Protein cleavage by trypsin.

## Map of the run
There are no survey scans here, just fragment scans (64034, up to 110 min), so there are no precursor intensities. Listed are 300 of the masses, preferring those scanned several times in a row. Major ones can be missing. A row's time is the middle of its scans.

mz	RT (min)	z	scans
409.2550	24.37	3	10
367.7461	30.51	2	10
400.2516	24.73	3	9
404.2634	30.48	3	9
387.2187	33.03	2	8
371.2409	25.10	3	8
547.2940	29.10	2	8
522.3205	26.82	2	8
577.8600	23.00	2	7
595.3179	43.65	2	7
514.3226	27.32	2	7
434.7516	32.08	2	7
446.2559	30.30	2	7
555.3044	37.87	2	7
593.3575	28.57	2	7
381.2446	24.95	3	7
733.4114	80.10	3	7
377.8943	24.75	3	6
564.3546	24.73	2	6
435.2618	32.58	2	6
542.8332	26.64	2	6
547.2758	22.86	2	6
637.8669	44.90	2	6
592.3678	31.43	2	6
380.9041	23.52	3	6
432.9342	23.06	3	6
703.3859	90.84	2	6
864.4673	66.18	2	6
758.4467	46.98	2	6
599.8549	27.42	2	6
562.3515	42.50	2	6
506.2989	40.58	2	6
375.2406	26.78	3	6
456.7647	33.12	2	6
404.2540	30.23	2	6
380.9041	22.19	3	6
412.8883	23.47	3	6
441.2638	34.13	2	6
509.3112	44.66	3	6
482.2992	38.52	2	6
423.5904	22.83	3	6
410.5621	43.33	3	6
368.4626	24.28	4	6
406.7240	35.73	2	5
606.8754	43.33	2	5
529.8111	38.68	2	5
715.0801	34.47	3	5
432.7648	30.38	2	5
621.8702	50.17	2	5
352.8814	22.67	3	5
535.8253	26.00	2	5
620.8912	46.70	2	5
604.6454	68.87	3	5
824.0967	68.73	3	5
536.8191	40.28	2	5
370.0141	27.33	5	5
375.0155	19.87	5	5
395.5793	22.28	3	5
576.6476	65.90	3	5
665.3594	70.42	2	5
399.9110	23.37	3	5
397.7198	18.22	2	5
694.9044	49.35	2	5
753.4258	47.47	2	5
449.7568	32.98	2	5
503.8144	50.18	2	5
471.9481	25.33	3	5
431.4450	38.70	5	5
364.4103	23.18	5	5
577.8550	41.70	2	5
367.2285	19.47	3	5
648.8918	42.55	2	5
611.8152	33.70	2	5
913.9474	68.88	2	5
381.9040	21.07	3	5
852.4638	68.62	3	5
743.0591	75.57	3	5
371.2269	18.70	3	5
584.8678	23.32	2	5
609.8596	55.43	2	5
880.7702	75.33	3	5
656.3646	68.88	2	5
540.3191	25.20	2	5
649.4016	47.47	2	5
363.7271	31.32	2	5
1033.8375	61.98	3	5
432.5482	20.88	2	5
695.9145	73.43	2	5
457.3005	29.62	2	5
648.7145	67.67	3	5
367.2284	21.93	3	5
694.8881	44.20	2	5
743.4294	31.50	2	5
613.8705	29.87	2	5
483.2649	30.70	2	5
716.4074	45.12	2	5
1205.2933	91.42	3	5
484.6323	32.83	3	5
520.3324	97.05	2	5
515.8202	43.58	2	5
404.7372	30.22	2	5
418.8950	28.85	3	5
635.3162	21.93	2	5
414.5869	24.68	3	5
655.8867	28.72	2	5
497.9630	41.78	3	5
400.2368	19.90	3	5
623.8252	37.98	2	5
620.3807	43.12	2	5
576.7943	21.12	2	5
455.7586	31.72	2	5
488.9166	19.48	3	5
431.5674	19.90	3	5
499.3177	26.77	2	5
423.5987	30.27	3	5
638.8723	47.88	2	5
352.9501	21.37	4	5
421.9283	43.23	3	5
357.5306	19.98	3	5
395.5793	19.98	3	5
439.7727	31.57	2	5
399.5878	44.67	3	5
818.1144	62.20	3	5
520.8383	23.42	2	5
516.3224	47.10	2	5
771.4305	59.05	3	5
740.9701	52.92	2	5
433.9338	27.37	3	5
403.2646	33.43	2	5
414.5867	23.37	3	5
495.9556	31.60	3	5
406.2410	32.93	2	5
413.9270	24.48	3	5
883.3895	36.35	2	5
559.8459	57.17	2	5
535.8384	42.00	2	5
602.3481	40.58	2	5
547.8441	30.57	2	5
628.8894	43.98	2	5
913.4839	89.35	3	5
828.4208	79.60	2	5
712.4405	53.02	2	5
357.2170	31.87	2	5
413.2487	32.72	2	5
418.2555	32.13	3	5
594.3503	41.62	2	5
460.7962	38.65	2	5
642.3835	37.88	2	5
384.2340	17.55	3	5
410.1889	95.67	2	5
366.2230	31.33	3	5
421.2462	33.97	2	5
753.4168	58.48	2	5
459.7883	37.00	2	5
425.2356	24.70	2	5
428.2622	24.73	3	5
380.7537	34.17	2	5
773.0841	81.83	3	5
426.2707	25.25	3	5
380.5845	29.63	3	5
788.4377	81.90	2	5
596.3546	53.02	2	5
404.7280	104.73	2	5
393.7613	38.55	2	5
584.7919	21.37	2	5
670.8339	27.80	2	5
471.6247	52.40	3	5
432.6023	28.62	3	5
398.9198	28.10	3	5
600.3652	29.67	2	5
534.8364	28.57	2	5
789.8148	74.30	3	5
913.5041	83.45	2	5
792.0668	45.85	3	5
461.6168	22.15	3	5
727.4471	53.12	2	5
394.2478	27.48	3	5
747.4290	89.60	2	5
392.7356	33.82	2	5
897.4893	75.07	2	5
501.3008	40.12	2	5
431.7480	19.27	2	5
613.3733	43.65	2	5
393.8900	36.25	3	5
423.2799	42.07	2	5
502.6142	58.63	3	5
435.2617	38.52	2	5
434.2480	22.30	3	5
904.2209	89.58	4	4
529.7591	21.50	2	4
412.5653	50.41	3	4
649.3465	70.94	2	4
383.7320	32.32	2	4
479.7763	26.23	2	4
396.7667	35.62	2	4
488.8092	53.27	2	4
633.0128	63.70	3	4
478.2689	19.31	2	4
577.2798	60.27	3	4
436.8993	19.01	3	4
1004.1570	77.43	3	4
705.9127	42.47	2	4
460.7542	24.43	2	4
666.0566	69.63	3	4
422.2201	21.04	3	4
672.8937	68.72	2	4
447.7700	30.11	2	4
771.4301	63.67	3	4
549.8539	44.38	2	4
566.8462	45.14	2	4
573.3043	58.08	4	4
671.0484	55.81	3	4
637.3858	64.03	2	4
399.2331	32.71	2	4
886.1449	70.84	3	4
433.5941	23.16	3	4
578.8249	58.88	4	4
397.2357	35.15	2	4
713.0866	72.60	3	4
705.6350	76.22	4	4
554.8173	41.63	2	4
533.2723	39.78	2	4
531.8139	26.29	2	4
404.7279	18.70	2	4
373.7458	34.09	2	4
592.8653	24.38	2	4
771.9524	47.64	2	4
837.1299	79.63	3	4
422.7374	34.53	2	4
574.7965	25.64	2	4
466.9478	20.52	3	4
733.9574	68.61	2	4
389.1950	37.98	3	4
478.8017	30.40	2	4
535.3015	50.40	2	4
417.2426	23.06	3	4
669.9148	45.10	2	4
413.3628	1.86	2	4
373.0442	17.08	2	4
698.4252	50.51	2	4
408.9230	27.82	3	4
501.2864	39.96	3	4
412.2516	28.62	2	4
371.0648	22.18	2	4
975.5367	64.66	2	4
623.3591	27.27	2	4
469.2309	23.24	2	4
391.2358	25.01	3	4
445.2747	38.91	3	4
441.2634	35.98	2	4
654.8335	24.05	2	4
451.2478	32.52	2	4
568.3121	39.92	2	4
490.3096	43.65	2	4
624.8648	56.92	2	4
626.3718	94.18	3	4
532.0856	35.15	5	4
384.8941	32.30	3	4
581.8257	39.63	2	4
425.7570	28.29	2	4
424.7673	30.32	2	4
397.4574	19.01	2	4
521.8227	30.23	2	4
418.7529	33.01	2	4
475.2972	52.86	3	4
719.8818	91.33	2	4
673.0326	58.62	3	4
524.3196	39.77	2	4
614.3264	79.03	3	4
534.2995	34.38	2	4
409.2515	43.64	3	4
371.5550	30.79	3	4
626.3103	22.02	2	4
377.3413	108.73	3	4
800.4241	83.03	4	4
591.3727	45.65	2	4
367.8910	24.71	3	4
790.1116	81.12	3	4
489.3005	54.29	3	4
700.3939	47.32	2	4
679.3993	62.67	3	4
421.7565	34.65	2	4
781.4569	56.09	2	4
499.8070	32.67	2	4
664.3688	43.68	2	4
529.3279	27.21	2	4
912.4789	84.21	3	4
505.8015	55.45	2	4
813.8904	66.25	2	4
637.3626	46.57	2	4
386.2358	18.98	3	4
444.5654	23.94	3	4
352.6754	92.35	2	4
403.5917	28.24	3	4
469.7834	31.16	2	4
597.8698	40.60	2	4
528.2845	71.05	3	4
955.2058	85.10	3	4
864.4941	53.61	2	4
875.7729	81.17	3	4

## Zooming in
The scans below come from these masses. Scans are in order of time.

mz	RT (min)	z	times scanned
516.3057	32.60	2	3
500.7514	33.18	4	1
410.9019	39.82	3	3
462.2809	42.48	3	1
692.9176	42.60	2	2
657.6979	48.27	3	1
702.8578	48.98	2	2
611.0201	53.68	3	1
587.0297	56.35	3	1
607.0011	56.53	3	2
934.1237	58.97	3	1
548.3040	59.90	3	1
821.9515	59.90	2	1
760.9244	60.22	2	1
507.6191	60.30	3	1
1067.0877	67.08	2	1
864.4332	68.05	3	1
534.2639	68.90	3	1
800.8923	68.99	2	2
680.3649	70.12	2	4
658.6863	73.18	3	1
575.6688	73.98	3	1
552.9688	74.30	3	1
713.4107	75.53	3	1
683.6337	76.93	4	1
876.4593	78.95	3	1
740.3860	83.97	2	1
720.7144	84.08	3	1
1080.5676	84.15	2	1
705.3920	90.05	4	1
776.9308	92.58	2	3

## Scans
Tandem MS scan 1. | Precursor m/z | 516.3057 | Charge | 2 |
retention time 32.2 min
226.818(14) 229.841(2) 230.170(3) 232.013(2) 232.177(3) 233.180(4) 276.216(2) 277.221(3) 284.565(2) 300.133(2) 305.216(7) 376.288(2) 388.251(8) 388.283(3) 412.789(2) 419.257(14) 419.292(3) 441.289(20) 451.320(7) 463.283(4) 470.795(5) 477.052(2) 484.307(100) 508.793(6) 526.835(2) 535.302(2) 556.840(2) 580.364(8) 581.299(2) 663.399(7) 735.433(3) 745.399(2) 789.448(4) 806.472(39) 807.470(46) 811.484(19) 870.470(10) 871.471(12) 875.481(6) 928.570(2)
Sequence: no peptide assigned

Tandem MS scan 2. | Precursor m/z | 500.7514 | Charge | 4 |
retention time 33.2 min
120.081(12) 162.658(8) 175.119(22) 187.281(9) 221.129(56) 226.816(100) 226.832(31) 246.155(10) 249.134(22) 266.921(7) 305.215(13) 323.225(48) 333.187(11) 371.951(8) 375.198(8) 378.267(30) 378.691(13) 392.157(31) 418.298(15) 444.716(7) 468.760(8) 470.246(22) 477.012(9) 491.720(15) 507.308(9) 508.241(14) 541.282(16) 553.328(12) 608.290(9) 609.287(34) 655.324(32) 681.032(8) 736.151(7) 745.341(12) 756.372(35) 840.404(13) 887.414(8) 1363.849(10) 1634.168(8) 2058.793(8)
Sequence: (+304.21)-TFTTQETMTNAHSAR [secure, 99%]
Fragment ions: 756.372 y_7, 655.324 y_6, 378.267 a_1, 470.246 y_4, 175.119 y_1, 541.282 y_5, 305.215 tag ion, 378.691 y_7^2, 553.328 b_2, 120.081 imm F, 333.187 y_3, 246.155 y_2, 887.414 y_8

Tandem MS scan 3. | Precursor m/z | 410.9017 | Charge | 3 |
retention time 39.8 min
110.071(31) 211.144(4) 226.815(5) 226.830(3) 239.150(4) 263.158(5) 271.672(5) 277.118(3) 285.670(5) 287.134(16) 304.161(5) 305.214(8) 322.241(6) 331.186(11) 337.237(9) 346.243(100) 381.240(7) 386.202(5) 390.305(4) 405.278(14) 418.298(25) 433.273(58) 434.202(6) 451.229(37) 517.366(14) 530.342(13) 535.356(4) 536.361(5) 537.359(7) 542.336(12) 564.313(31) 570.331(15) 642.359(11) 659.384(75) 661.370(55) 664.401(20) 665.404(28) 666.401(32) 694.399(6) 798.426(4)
Sequence: (+304.21)-QHPIFER [secure, 99%]
Fragment ions: 433.273 b_1, 661.370 y_5, 451.229 y_3, 564.313 y_4, 110.071 imm H, 287.134 y_2-NH3, 570.331 b_2, 405.278 a_1, 542.336 a_2, 331.186 y_5^2, 305.214 tag ion, 434.202 y_3-NH3, 304.161 y_2, 285.670 b_2^2, 798.426 y_6, 211.144 PI internal, 277.118 FE internal

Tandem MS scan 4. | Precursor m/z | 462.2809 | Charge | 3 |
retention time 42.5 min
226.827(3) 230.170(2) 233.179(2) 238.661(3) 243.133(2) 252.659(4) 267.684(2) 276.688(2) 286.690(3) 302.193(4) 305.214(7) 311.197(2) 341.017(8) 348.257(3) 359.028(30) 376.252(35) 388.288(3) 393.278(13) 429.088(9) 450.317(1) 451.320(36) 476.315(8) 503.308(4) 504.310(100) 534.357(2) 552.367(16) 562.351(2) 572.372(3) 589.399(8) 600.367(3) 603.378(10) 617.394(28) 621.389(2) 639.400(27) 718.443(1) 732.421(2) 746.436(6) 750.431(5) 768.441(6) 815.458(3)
Sequence: (+304.21)-AQIESTK(+304.21) [secure, 98%]
Fragment ions: 504.310 b_2, 451.320 y_1, 376.252 b_1, 617.394 b_3, 639.400 y_3, 552.367 y_2, 476.315 a_2, 589.399 a_3, 305.214 tag ion, 746.436 b_4, 768.441 y_4, 750.431 y_4-H2O, 600.367 b_3-NH3, 348.257 a_1, 815.458 b_5-H2O, 621.389 y_3-H2O, 276.688 y_2^2, 243.133 IE internal, 267.684 y_2-H2O^2, 534.357 y_2-H2O, 311.197 y_3-H2O^2, 718.443 a_4

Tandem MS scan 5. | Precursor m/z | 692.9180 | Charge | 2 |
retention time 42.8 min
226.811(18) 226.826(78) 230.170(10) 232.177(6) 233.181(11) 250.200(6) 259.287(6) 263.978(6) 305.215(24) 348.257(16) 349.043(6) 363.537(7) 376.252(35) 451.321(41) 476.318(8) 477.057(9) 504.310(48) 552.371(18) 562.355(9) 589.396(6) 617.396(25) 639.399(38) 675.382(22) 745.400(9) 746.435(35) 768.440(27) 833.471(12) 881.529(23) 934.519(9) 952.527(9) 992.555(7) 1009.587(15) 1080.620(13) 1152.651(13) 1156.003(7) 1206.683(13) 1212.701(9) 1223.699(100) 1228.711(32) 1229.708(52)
Same neutral mass as scan 4, at another charge and at about the same time. Recurring here: that scan's b_1, b_2, b_3, b_4, y_1, y_2, y_3 and y_4.
Sequence: (+304.21)-AQIESTK(+304.21) [secure, 99%]
Fragment ions: 504.310 b_2, 451.321 y_1, 639.399 y_3, 376.252 b_1, 746.435 b_4, 768.440 y_4, 617.396 b_3, 305.215 tag ion, 881.529 y_5, 552.371 y_2, 348.257 a_1, 1009.587 y_6, 833.471 b_5, 934.519 b_6, 476.318 a_2, 992.555 y_6-NH3, 589.396 a_3

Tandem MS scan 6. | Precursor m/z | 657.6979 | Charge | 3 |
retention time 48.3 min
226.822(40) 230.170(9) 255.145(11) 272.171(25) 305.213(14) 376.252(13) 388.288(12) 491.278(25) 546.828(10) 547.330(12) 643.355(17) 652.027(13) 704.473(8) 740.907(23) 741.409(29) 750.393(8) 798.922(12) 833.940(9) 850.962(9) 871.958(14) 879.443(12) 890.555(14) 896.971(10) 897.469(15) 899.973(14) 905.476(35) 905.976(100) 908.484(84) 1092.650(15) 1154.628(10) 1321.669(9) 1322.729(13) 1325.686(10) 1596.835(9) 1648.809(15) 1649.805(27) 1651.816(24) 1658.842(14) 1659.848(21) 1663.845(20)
Sequence: (+304.21)-ADGTTETTWK(+304.21)PR [secure, 99%]
Fragment ions: 741.409 y_10^2+i, 491.278 b_2, 272.171 y_2, 740.907 y_10^2, 1092.650 y_6, 890.555 y_4, 305.213 tag ion, 376.252 b_1, 1322.729 y_8, 652.027 p-NH3^3, 547.330 y_6^2+i, 879.443 b_6, 255.145 y_2-NH3, 546.828 y_6^2, 750.393 b_5, 704.473 y_3

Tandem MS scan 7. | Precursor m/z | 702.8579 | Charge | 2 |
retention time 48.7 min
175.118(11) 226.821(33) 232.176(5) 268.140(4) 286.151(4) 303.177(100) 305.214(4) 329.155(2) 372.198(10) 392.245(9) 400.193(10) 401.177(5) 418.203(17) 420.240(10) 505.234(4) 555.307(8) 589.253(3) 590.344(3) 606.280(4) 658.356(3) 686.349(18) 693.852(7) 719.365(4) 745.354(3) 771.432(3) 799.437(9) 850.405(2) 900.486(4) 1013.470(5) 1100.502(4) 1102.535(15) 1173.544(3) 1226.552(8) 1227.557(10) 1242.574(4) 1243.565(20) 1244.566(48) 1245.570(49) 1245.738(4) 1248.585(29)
Sequence: (+304.21)-SYMITSN(+0.98)GAR [secure, 99%]
Fragment ions: 303.177 y_3, 686.349 b_3, 418.203 y_4, 1102.535 b_7, 175.118 y_1, 400.193 y_4-H2O, 392.245 b_1, 799.437 b_4, 555.307 b_2, 693.852 p-H2O^2, 401.177 y_4-NH3, 1013.470 y_9, 286.151 y_3-NH3, 606.280 y_6, 305.214 tag ion, 505.234 y_5, 900.486 b_5, 719.365 y_7, 658.356 a_3, 771.432 a_4, 589.253 y_6-NH3, 850.405 y_8

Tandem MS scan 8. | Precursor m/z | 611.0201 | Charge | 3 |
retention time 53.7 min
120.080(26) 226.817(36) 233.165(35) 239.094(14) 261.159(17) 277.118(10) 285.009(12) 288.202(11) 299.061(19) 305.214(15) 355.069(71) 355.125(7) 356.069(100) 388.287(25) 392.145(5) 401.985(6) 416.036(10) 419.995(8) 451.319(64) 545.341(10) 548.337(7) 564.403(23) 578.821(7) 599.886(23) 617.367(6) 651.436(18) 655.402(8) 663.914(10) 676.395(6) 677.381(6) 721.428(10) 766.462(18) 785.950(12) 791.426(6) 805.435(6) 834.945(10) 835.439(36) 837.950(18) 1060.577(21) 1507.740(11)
Sequence: LFEDQK(+304.21)DSIK(+304.21) [secure, 99%]
Fragment ions: 451.319 y_1, 233.165 a_2, 120.080 imm F, 564.403 y_2, 599.886 y_5^2, 766.462 y_4, 651.436 y_3, 261.159 b_2, 305.214 tag ion, 785.950 y_8^2, 721.428 y_7^2, 663.914 y_6^2, 655.402 y_6-NH3^2, 676.395 DQK(+304.21) internal, 791.426 DQK(+304.21)D internal, 805.435 EDQK(+304.21) internal, 392.145 FED internal

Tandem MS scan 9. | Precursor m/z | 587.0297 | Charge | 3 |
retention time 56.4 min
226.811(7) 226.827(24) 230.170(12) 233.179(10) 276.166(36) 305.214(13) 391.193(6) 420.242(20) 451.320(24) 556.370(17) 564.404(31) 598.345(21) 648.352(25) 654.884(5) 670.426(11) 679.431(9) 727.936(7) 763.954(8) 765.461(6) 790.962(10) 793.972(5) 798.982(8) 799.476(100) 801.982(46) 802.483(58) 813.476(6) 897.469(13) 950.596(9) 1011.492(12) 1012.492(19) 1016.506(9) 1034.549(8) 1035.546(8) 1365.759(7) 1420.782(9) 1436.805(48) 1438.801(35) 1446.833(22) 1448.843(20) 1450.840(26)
Sequence: (+304.21)-DLDK(+304.21)DLK(+304.21) [secure, 99%]
Fragment ions: 564.404 y_2, 648.352 b_3, 451.320 y_1, 598.345 b_5^2, 420.242 b_1, 556.370 y_4^2, 305.214 tag ion, 670.426 y_6^2, 679.431 y_3, 654.884 b_6^2

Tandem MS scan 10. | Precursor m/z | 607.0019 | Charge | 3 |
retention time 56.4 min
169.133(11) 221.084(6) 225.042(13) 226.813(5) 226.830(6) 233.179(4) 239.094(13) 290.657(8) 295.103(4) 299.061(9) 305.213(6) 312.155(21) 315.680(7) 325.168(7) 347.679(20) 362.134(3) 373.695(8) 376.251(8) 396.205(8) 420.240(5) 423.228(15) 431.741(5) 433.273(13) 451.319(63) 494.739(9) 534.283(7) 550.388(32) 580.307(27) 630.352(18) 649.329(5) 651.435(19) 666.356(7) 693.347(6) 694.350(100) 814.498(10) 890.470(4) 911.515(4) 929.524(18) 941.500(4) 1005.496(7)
Sequence: (+304.21)-AGM(+15.99)NPVDYTVK(+304.21) [secure, 99%]
Fragment ions: 694.350 b_4, 451.319 y_1, 550.388 y_2, 580.307 b_3, 312.155 PVD internal, 651.435 y_3, 630.352 b_4-CH4SO, 929.524 y_5, 433.273 b_2, 814.498 y_4, 376.251 b_1, 666.356 a_4, 1005.496 b_7, 305.213 tag ion, 911.515 y_5-H2O, 890.470 b_6, 941.500 b_7-CH4SO

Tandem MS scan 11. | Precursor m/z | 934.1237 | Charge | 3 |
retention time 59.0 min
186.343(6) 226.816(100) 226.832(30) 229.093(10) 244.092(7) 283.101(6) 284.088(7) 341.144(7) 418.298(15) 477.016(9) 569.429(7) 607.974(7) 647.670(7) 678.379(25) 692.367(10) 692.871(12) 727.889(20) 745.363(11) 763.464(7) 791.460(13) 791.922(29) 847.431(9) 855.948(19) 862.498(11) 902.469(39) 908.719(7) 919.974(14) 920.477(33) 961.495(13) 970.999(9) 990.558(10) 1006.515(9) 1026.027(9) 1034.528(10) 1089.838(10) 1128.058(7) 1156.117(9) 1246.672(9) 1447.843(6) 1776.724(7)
Sequence: (+304.21)-LMEIAQQQHAQQQTAGADASANNA [secure, 99%]
Fragment ions: 791.922 b_11^2, 678.379 b_3, 727.889 b_10^2, 855.948 b_12^2, 418.298 b_1, 919.974 b_13^2, 791.460 b_4, 961.495 b_14-H2O^2, 692.871 b_9^2+i, 862.498 b_5, 692.367 b_9^2, 990.558 b_6, 1034.528 b_16^2, 847.431 b_12-NH3^2, 1246.672 b_8, 244.092 GAD internal, 763.464 a_4

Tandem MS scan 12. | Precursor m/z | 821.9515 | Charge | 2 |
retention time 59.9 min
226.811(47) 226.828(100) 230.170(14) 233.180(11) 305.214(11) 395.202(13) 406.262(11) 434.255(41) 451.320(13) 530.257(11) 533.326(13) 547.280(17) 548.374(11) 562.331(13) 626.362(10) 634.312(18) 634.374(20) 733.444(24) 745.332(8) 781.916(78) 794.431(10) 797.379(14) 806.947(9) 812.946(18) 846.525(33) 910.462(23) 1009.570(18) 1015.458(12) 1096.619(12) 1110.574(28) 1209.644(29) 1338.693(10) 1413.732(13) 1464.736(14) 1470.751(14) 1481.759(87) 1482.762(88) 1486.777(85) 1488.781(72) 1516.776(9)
Sequence: (+304.21)-EVTVLYSPSSTR [secure, 99%]
Fragment ions: 434.255 b_1, 846.525 b_5, 1209.644 y_11, 1110.574 y_10, 733.444 b_4, 910.462 y_8, 634.374 b_3, 634.312 y_6, 812.946 p-H2O^2, 547.280 y_5, 797.379 y_7, 533.326 b_2, 1096.619 b_7, 305.214 tag ion, 406.262 a_1, 530.257 y_5-NH3

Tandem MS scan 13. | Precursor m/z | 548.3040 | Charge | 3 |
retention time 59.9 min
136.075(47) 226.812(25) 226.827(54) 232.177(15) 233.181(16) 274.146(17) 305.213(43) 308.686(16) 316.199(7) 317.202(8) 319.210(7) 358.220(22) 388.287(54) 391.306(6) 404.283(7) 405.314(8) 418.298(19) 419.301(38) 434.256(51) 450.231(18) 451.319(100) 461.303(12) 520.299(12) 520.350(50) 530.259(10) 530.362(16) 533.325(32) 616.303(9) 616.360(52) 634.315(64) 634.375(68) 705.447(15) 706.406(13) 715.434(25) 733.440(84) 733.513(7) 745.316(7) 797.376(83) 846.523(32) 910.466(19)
Same neutral mass as scan 12, at another charge and at about the same time. The peaks in common include that scan's b_1, b_2, b_3, b_4, b_5, y_6, y_7 and y_8.
Sequence: (+304.21)-EVTVLYSPSSTR [secure, 99%]
Fragment ions: 733.440 b_4, 797.376 y_7, 634.375 b_3, 634.315 y_6, 616.360 b_3-H2O, 434.256 b_1, 136.075 imm Y, 305.213 tag ion, 846.523 b_5, 533.325 b_2, 715.434 b_4-H2O, 910.466 y_8, 450.231 y_4, 274.146 y_5^2, 705.447 a_4, 530.259 y_5-NH3, 616.303 y_6-H2O

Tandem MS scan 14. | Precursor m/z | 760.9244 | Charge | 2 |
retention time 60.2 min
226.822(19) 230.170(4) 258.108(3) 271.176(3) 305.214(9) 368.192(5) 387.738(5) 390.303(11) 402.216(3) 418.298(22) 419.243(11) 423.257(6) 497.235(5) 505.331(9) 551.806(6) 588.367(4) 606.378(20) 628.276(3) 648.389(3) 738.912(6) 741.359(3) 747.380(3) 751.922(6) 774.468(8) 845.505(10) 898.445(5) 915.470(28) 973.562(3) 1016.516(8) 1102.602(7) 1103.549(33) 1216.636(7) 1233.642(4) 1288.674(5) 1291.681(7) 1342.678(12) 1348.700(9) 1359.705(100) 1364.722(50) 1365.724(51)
Sequence: (+304.21)-LSTPAAQEMIR [secure, 99%]
Fragment ions: 1103.549 y_10, 915.470 y_8, 418.298 b_1, 606.378 b_3, 390.303 a_1, 419.243 y_3, 845.505 b_6, 305.214 tag ion, 505.331 b_2, 1016.516 y_9, 774.468 b_5, 1102.602 b_8, 751.922 p-H2O^2, 898.445 y_8-NH3, 368.192 PAAQ internal, 497.235 PAAQE internal, 588.367 b_3-H2O, 1233.642 b_9, 747.380 y_6, 271.176 y_2-NH3, 973.562 b_7, 628.276 PAAQEM internal, 402.216 y_3-NH3

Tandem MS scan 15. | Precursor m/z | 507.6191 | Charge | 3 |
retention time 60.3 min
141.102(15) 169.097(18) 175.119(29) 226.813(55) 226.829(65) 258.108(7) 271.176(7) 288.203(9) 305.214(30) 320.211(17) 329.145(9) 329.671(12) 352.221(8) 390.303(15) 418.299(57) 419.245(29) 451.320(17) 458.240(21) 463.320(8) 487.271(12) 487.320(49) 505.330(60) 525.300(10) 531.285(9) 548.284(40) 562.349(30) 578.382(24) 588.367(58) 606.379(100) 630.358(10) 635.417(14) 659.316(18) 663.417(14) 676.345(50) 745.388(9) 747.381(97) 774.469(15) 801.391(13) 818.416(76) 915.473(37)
Same neutral mass as scan 14, in a different charge state and at about the same time. Shared peaks include that scan's b_1, b_2, b_3, b_5, y_3, y_6 and y_8.
Sequence: (+304.21)-LSTPAAQEMIR [secure, 99%]
Fragment ions: 606.379 b_3, 747.381 y_6, 818.416 y_7, 505.330 b_2, 588.367 b_3-H2O, 418.299 b_1, 676.345 y_5, 487.320 b_2-H2O, 548.284 y_4, 915.473 y_8, 305.214 tag ion, 175.119 y_1, 419.245 y_3, 578.382 a_3, 458.240 y_8^2, 169.097 PA internal, 659.316 y_5-NH3, 141.102 PA-CO internal, 774.469 b_5, 390.303 a_1, 801.391 y_7-NH3, 329.671 y_5-H2O^2, 329.145 AQE internal, 288.203 y_2, 271.176 y_2-NH3, 258.108 QE internal

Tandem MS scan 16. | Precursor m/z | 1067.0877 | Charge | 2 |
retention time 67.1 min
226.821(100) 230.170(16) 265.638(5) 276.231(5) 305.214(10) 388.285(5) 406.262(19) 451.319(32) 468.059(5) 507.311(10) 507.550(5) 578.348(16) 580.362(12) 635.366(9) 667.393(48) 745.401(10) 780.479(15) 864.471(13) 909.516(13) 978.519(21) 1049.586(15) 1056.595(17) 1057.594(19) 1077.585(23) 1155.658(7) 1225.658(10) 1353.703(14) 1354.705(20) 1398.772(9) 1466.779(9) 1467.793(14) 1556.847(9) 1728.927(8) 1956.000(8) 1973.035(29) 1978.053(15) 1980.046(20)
Sequence: (+304.21)-TTAGTQNVFEISEK(+304.21) [secure, 99%]
Fragment ions: 667.393 y_3, 451.319 y_1, 1077.585 b_8, 978.519 b_7, 1354.705 b_10+i, 1057.594 y_6+i, 406.262 b_1, 1056.595 y_6, 578.348 b_3, 780.479 y_4, 1049.586 a_8, 1467.793 b_11+i, 1353.703 b_10, 864.471 b_6, 909.516 y_5, 580.362 y_2, 305.214 tag ion, 507.311 b_2, 635.366 b_4, 1466.779 b_11, 1155.658 y_7

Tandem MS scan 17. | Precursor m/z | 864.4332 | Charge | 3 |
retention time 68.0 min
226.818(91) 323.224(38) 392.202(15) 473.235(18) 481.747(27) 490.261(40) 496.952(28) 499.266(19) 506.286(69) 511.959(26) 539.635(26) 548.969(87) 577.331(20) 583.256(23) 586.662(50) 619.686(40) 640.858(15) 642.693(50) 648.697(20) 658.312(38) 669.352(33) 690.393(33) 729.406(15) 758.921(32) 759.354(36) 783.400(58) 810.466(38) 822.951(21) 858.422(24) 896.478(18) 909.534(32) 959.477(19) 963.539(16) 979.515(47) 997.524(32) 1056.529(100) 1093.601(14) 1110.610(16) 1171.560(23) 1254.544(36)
Sequence: (+304.21)-SNYNLTIVQPGASEVMHAQGGN [probable, 90%]
Fragment ions: 506.286 b_2, 783.400 b_4, 979.515 b_6-H2O, 1254.544 y_13, 669.352 b_3, 997.524 b_6, 858.422 p-H2O^3, 583.256 y_6, 896.478 b_5, 1110.610 b_7

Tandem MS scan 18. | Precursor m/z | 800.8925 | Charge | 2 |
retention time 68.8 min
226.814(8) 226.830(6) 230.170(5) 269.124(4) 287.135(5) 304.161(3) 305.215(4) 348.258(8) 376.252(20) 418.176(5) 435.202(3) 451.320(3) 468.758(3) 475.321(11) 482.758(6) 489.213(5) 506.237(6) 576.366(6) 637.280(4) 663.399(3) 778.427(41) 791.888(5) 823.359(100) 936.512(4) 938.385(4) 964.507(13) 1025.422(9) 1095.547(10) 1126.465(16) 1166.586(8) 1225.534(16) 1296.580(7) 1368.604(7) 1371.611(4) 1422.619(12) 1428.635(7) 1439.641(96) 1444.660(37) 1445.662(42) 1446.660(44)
Sequence: (+304.21)-AVTSDWMAMER [secure, 99%]
Fragment ions: 823.359 y_6, 778.427 b_5, 376.252 b_1, 1126.465 y_9, 1225.534 y_10, 964.507 b_6, 475.321 b_2, 1095.547 b_7, 1025.422 y_8, 348.258 a_1, 1166.586 b_8, 506.237 y_4, 576.366 b_3, 489.213 y_4-NH3, 287.135 y_2-NH3, 418.176 y_3-NH3, 791.888 p-H2O^2, 305.215 tag ion, 938.385 y_7, 637.280 y_5, 936.512 a_6, 435.202 y_3, 304.161 y_2, 663.399 b_4

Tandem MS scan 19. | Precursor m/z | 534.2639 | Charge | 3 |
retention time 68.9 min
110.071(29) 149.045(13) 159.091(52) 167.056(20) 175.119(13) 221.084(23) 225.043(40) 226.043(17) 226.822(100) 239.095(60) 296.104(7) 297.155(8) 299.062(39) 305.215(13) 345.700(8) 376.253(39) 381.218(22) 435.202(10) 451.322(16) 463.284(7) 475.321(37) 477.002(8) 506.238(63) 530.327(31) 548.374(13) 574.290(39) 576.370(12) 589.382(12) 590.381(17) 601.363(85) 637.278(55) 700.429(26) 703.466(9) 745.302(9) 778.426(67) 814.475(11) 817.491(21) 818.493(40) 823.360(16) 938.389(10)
Same neutral mass as scan 18, in a different charge state and at about the same time. The peaks in common include scan 18's b_2, b_3, b_5, y_3, y_4, y_5, y_6 and y_7.
Sequence: (+304.21)-AVTSDWMAMER [secure, 99%]
Fragment ions: 778.426 b_5, 506.238 y_4, 637.278 y_5, 159.091 imm W, 376.253 b_1, 475.321 b_2, 823.360 y_6, 175.119 y_1, 548.374 a_3, 305.215 tag ion, 576.370 b_3, 938.389 y_7, 435.202 y_3

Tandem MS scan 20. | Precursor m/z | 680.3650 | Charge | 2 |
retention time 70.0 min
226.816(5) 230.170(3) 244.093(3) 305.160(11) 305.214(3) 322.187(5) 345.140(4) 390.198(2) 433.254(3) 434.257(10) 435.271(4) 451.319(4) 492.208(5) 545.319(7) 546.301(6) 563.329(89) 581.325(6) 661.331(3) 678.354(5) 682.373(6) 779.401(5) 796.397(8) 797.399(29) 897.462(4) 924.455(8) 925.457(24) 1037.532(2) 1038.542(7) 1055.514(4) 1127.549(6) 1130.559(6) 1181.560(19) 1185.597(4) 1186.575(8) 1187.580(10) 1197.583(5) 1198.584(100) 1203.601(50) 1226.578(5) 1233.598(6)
Sequence: (+304.21)-EFTDQIFR [secure, 99%]
Fragment ions: 563.329 y_4, 797.399 b_4, 925.457 b_5, 305.160 y_2-NH3, 434.257 b_1, 545.319 y_4-H2O, 1038.542 b_6, 682.373 b_3, 546.301 y_4-NH3, 581.325 b_2, 322.187 y_2, 492.208 FTDQ internal, 678.354 y_5, 779.401 y_6, 435.271 y_3, 345.140 TDQ internal, 897.462 a_5, 244.093 DQ internal, 305.214 tag ion, 661.331 y_5-NH3

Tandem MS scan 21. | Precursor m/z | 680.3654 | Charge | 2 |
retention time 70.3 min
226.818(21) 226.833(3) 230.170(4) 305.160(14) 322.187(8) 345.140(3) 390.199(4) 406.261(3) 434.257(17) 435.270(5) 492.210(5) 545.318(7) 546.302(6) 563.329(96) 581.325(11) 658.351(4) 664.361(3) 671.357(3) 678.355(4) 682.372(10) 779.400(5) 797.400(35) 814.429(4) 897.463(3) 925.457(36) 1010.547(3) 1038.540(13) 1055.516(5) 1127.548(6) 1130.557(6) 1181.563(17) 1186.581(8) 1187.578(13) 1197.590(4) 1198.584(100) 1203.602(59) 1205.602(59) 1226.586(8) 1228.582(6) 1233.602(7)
Same precursor as scan 20 and at about the same time. Shared peaks include that scan's b_4, b_5, b_6, y_2, y_3, y_4, y_5 and y_6.
Sequence: (+304.21)-EFTDQIFR [secure, 99%]
Fragment ions: 563.329 y_4, 925.457 b_5, 797.400 b_4, 434.257 b_1, 305.160 y_2-NH3, 1038.540 b_6, 581.325 b_2, 682.372 b_3, 322.187 y_2, 545.318 y_4-H2O, 546.302 y_4-NH3, 779.400 y_6, 435.270 y_3, 492.210 FTDQ internal, 678.355 y_5, 897.463 a_5, 1010.547 a_6, 345.140 TDQ internal, 671.357 p-H2O^2, 406.261 a_1, 664.361 b_3-H2O

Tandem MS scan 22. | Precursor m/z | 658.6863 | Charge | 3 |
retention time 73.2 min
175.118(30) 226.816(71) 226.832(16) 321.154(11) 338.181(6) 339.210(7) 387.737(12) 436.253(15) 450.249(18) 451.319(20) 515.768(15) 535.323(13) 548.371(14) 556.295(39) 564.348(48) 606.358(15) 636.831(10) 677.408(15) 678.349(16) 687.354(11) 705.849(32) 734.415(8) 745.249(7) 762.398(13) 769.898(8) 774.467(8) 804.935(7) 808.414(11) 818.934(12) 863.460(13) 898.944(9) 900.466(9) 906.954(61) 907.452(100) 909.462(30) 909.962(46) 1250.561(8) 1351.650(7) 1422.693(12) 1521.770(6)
Sequence: (+304.21)-MVAAGEFREDLLYR [secure, 99%]
Fragment ions: 564.348 y_4, 556.295 y_8^2, 705.849 b_10^2, 175.118 y_1, 436.253 b_1, 606.358 b_3, 863.460 b_6, 762.398 b_11^2, 535.323 b_2, 818.934 b_12^2, 1422.693 y_12-NH3, 808.414 y_6, 321.154 y_2-NH3, 900.466 b_13^2, 734.415 b_5, 769.898 y_13^2, 1351.650 y_11-NH3, 338.181 y_2, 1521.770 y_13-NH3

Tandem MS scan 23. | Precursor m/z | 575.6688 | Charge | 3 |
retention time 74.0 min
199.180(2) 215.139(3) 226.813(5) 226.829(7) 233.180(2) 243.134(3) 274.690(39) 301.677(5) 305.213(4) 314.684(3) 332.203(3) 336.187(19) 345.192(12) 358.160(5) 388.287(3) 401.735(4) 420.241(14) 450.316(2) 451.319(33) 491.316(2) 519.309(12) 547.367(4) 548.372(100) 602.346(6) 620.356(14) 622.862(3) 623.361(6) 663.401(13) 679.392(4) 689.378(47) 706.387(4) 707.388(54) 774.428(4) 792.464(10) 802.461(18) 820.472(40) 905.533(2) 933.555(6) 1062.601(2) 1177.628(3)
Sequence: (+304.21)-DVTSLLEDPK(+304.21) [secure, 99%]
Fragment ions: 548.372 y_2, 707.388 b_4, 689.378 b_4-H2O, 820.472 b_5, 274.690 y_2^2, 451.319 y_1, 802.461 b_5-H2O, 420.241 b_1, 620.356 b_3, 663.401 y_3, 519.309 b_2, 933.555 b_6, 602.346 b_3-H2O, 358.160 LED internal, 774.428 y_4-H2O, 679.392 a_4, 305.213 tag ion, 243.134 LE internal, 1177.628 b_8, 332.203 y_3^2, 215.139 LE-CO internal, 905.533 y_5, 1062.601 b_7, 491.316 a_2

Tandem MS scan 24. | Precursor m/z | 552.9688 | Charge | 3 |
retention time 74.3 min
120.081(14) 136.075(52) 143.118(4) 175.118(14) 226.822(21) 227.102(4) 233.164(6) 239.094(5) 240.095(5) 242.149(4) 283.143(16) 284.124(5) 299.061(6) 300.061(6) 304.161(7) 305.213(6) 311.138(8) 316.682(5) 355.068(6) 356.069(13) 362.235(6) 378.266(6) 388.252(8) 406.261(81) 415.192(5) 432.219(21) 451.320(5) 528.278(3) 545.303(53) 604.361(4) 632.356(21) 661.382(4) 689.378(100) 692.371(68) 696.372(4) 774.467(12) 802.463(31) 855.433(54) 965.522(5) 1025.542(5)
Sequence: (+304.21)-TPEGIYFLQER [probable, 95%]
Fragment ions: 689.378 b_4, 406.261 b_1, 692.371 y_5, 855.433 y_6, 545.303 y_4, 136.075 imm Y, 802.463 b_5, 432.219 y_3, 632.356 b_3, 283.143 YF-CO internal, 175.118 y_1, 120.081 imm F, 774.467 a_5, 311.138 YF internal, 304.161 y_2, 378.266 a_1, 305.213 tag ion, 284.124 PEG internal, 965.522 b_6, 415.192 y_3-NH3, 1025.542 y_8, 227.102 PE internal, 604.361 a_3, 242.149 LQ internal, 661.382 a_4, 528.278 y_4-NH3

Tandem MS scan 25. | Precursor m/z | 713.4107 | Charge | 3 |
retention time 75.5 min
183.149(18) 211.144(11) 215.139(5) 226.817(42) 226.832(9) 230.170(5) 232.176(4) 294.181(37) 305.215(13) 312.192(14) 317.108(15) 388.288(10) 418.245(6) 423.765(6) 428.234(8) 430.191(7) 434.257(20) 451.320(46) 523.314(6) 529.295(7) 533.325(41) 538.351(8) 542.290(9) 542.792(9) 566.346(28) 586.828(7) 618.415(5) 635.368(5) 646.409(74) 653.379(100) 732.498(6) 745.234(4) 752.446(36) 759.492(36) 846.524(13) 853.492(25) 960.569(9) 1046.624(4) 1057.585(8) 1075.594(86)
Sequence: (+304.21)-EVILSGGDPLTVSDK(+304.21) [secure, 99%]
Fragment ions: 653.379 y_3, 1075.594 b_8, 646.409 b_3, 451.320 y_1, 533.325 b_2, 294.181 PLT-H2O internal, 752.446 y_4, 759.492 b_4, 566.346 y_2, 853.492 y_5, 434.257 b_1, 183.149 PL-CO internal, 317.108 SGGD internal, 312.192 PLT internal, 846.524 b_5, 305.215 tag ion, 211.144 PL internal, 960.569 b_7, 1057.585 b_8-H2O, 523.314 y_7-H2O^2, 418.245 y_5-H2O^2, 215.139 LT internal, 635.368 y_3-H2O, 618.415 a_3

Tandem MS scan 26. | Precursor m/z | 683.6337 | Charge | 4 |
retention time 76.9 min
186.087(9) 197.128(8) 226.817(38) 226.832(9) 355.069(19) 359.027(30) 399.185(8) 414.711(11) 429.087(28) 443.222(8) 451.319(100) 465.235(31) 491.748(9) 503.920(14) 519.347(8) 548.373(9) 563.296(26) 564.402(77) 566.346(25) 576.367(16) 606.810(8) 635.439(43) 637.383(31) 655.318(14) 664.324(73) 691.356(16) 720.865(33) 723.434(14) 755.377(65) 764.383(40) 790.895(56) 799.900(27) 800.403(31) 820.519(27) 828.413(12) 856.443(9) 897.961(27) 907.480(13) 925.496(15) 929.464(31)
Sequence: (+304.21)-EEQHTPVSDISALTVGQALK(+304.21) [secure, 99%]
Fragment ions: 451.319 y_1, 564.402 y_2, 664.324 b_9^2, 755.377 b_11-H2O^2, 790.895 b_12-H2O^2, 635.439 y_3, 764.383 b_11^2, 720.865 b_10^2, 800.403 b_12^2+i, 929.464 b_5, 465.235 b_5^2, 799.900 b_12^2, 820.519 y_5, 897.961 b_14-H2O^2, 563.296 b_2, 691.356 b_3, 655.318 b_9-H2O^2, 828.413 b_4, 414.711 b_4^2, 856.443 b_13^2, 186.087 GQ internal, 606.810 b_8^2, 399.185 PVSD internal, 197.128 PV internal

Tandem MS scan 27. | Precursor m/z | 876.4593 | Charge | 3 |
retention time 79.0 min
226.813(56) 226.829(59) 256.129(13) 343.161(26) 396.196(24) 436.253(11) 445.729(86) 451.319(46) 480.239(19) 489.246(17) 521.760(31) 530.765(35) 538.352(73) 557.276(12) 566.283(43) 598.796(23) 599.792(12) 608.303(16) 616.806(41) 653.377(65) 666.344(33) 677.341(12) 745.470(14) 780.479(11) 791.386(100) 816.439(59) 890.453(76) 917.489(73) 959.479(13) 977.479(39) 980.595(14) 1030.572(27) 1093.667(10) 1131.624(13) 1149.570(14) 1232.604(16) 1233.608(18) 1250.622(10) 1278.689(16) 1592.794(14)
Sequence: (+304.21)-DEAGNVSTATVFTITYDSK(+304.21) [secure, 99%]
Fragment ions: 791.386 b_5, 890.453 b_6, 917.489 y_5, 538.352 y_2, 653.377 y_3, 816.439 y_4, 451.319 y_1, 977.479 b_7, 1030.572 y_6, 1233.608 b_10-H2O+i, 1232.604 b_10-H2O, 1278.689 y_8, 1149.570 b_9, 959.479 b_7-H2O, 1131.624 y_7, 677.341 b_4, 1250.622 b_10

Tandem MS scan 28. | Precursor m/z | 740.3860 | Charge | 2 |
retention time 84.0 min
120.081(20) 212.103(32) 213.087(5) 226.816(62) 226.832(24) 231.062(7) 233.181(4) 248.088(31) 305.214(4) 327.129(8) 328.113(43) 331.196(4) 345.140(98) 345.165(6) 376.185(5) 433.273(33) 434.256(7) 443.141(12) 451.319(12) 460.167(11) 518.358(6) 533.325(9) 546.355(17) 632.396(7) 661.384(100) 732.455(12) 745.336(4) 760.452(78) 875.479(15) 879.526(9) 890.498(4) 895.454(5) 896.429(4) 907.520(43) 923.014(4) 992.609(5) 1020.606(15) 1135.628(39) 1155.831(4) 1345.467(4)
Sequence: (+304.21)-QLDVFLDPND [secure, 99%]
Fragment ions: 661.384 b_3, 345.140 y_3, 760.452 b_4, 328.113 y_3-NH3, 907.520 b_5, 1135.628 b_7, 433.273 b_1, 212.103 PN internal, 248.088 y_2, 120.081 imm F, 546.355 b_2, 1020.606 b_6, 443.141 y_4-NH3, 732.455 a_4, 460.167 y_4, 879.526 a_5, 327.129 y_3-H2O, 231.062 y_2-NH3, 518.358 a_2, 213.087 DP internal, 376.185 FLD internal, 992.609 a_6, 305.214 tag ion, 890.498 b_5-NH3

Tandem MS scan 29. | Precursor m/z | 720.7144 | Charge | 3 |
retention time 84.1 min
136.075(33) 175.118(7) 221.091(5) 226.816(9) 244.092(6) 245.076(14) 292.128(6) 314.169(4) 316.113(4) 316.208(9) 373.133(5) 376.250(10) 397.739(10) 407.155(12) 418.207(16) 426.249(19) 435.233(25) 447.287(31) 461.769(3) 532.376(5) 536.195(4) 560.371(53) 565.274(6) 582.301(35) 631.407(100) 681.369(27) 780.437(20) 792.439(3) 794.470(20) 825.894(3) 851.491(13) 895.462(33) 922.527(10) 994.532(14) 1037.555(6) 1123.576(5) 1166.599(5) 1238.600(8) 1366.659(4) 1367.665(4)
Sequence: (+304.21)-AAIAYGADEVDVVFPYR [secure, 99%]
Fragment ions: 631.407 b_4, 560.371 b_3, 582.301 y_4, 136.075 imm Y, 895.462 y_7, 447.287 b_2, 681.369 y_5, 435.233 y_3, 780.437 y_6, 794.470 b_5, 418.207 y_3-NH3, 245.076 DE internal, 994.532 y_8, 851.491 b_6, 407.155 YGAD internal, 376.250 b_1, 922.527 b_7, 1238.600 y_10, 175.118 y_1, 1037.555 b_8, 244.092 GAD internal, 292.128 AYG internal, 565.274 y_4-NH3, 221.091 YG internal, 1123.576 y_9, 532.376 a_3, 373.133 GADE internal, 1166.599 b_9, 1367.665 y_12+i, 314.169 VDV internal, 316.113 ADE internal, 1366.659 y_12

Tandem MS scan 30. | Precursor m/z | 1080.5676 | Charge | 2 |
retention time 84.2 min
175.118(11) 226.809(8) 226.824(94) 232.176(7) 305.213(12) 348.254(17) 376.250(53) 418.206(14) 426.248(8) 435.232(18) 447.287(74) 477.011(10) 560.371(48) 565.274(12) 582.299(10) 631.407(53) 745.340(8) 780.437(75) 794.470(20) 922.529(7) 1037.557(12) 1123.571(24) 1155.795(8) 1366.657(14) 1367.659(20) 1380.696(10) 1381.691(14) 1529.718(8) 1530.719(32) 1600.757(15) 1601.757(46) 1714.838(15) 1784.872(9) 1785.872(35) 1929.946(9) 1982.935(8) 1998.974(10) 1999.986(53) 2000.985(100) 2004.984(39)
The same neutral mass as scan 29, in a different charge state and at about the same time. The peaks in common include scan 29's b_7, b_8, y_1, y_3, y_4, y_6, y_9 and y_12.
Sequence: (+304.21)-AAIAYGADEVDVVFPYR [secure, 99%]
Fragment ions: 780.437 y_6, 447.287 b_2, 376.250 b_1, 631.407 b_4, 560.371 b_3, 1123.571 y_9, 1367.659 y_12+i, 794.470 b_5, 435.232 y_3, 348.254 a_1, 1600.757 y_14, 418.206 y_3-NH3, 1366.657 y_12, 1381.691 b_11+i, 305.213 tag ion, 565.274 y_4-NH3, 1037.557 b_8, 175.118 y_1, 1380.696 b_11, 582.299 y_4, 1784.872 y_16, 1529.718 y_13, 922.529 b_7

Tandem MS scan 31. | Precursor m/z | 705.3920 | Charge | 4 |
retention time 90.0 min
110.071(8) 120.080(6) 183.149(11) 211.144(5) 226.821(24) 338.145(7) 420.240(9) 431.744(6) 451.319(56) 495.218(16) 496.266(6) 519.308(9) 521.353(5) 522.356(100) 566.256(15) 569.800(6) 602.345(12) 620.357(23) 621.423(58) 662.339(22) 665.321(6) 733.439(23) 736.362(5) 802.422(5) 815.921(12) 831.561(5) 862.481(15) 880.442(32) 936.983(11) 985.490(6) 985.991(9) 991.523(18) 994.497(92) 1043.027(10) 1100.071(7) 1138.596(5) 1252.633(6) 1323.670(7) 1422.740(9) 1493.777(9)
Sequence: (+304.21)-DVTIEEFNAVAHELDPIVAK(+304.21) [secure, 99%]
Fragment ions: 522.356 y_2, 994.497 b_15^2, 621.423 y_3, 451.319 y_1, 880.442 b_13^2, 733.439 b_4, 620.357 b_3, 991.523 b_6, 495.218 HELD internal, 862.481 b_5, 602.345 b_3-H2O, 815.921 b_12^2, 936.983 b_14^2, 183.149 PI-CO internal, 1043.027 b_16^2, 1422.740 b_10, 985.991 b_15-NH3^2, 420.240 b_1, 519.308 b_2, 1493.777 b_11, 110.071 imm H, 338.145 AHE internal, 1323.670 b_9, 120.080 imm F, 1252.633 b_8, 985.490 b_15-H2O^2, 831.561 y_5, 211.144 PI internal, 1138.596 b_7

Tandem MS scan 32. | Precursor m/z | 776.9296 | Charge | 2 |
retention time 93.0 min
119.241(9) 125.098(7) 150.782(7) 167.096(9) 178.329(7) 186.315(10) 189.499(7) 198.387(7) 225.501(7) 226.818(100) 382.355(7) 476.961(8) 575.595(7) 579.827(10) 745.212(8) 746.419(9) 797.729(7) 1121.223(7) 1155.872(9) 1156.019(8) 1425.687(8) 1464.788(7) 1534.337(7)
Sequence: no reliable match

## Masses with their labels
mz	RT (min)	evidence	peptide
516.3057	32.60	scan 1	unknown
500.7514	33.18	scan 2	(+304.21)-TFTTQETMTNAHSAR
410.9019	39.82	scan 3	(+304.21)-QHPIFER
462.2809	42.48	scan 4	(+304.21)-AQIESTK(+304.21)
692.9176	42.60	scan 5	(+304.21)-AQIESTK(+304.21)
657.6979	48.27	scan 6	(+304.21)-ADGTTETTWK(+304.21)PR
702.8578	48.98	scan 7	(+304.21)-SYMITSN(+0.98)GAR
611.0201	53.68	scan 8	LFEDQK(+304.21)DSIK(+304.21)
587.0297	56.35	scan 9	(+304.21)-DLDK(+304.21)DLK(+304.21)
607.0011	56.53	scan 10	(+304.21)-AGM(+15.99)NPVDYTVK(+304.21)
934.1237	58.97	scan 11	(+304.21)-LMEIAQQQHAQQQTAGADASANNA
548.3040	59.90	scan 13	(+304.21)-EVTVLYSPSSTR
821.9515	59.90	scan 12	(+304.21)-EVTVLYSPSSTR
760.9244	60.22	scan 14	(+304.21)-LSTPAAQEMIR
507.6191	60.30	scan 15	(+304.21)-LSTPAAQEMIR
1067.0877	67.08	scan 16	(+304.21)-TTAGTQNVFEISEK(+304.21)
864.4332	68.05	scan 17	(+304.21)-SNYNLTIVQPGASEVMHAQGGN
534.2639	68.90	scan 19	(+304.21)-AVTSDWMAMER
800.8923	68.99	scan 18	(+304.21)-AVTSDWMAMER
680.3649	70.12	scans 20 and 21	(+304.21)-EFTDQIFR
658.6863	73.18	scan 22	(+304.21)-MVAAGEFREDLLYR
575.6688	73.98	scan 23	(+304.21)-DVTSLLEDPK(+304.21)
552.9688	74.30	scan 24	(+304.21)-TPEGIYFLQER
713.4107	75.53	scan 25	(+304.21)-EVILSGGDPLTVSDK(+304.21)
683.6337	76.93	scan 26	(+304.21)-EEQHTPVSDISALTVGQALK(+304.21)
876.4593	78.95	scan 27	(+304.21)-DEAGNVSTATVFTITYDSK(+304.21)
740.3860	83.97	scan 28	(+304.21)-QLDVFLDPND
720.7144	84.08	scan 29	(+304.21)-AAIAYGADEVDVVFPYR
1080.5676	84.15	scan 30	(+304.21)-AAIAYGADEVDVVFPYR
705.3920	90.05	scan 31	(+304.21)-DVTIEEFNAVAHELDPIVAK(+304.21)
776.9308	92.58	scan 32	unknown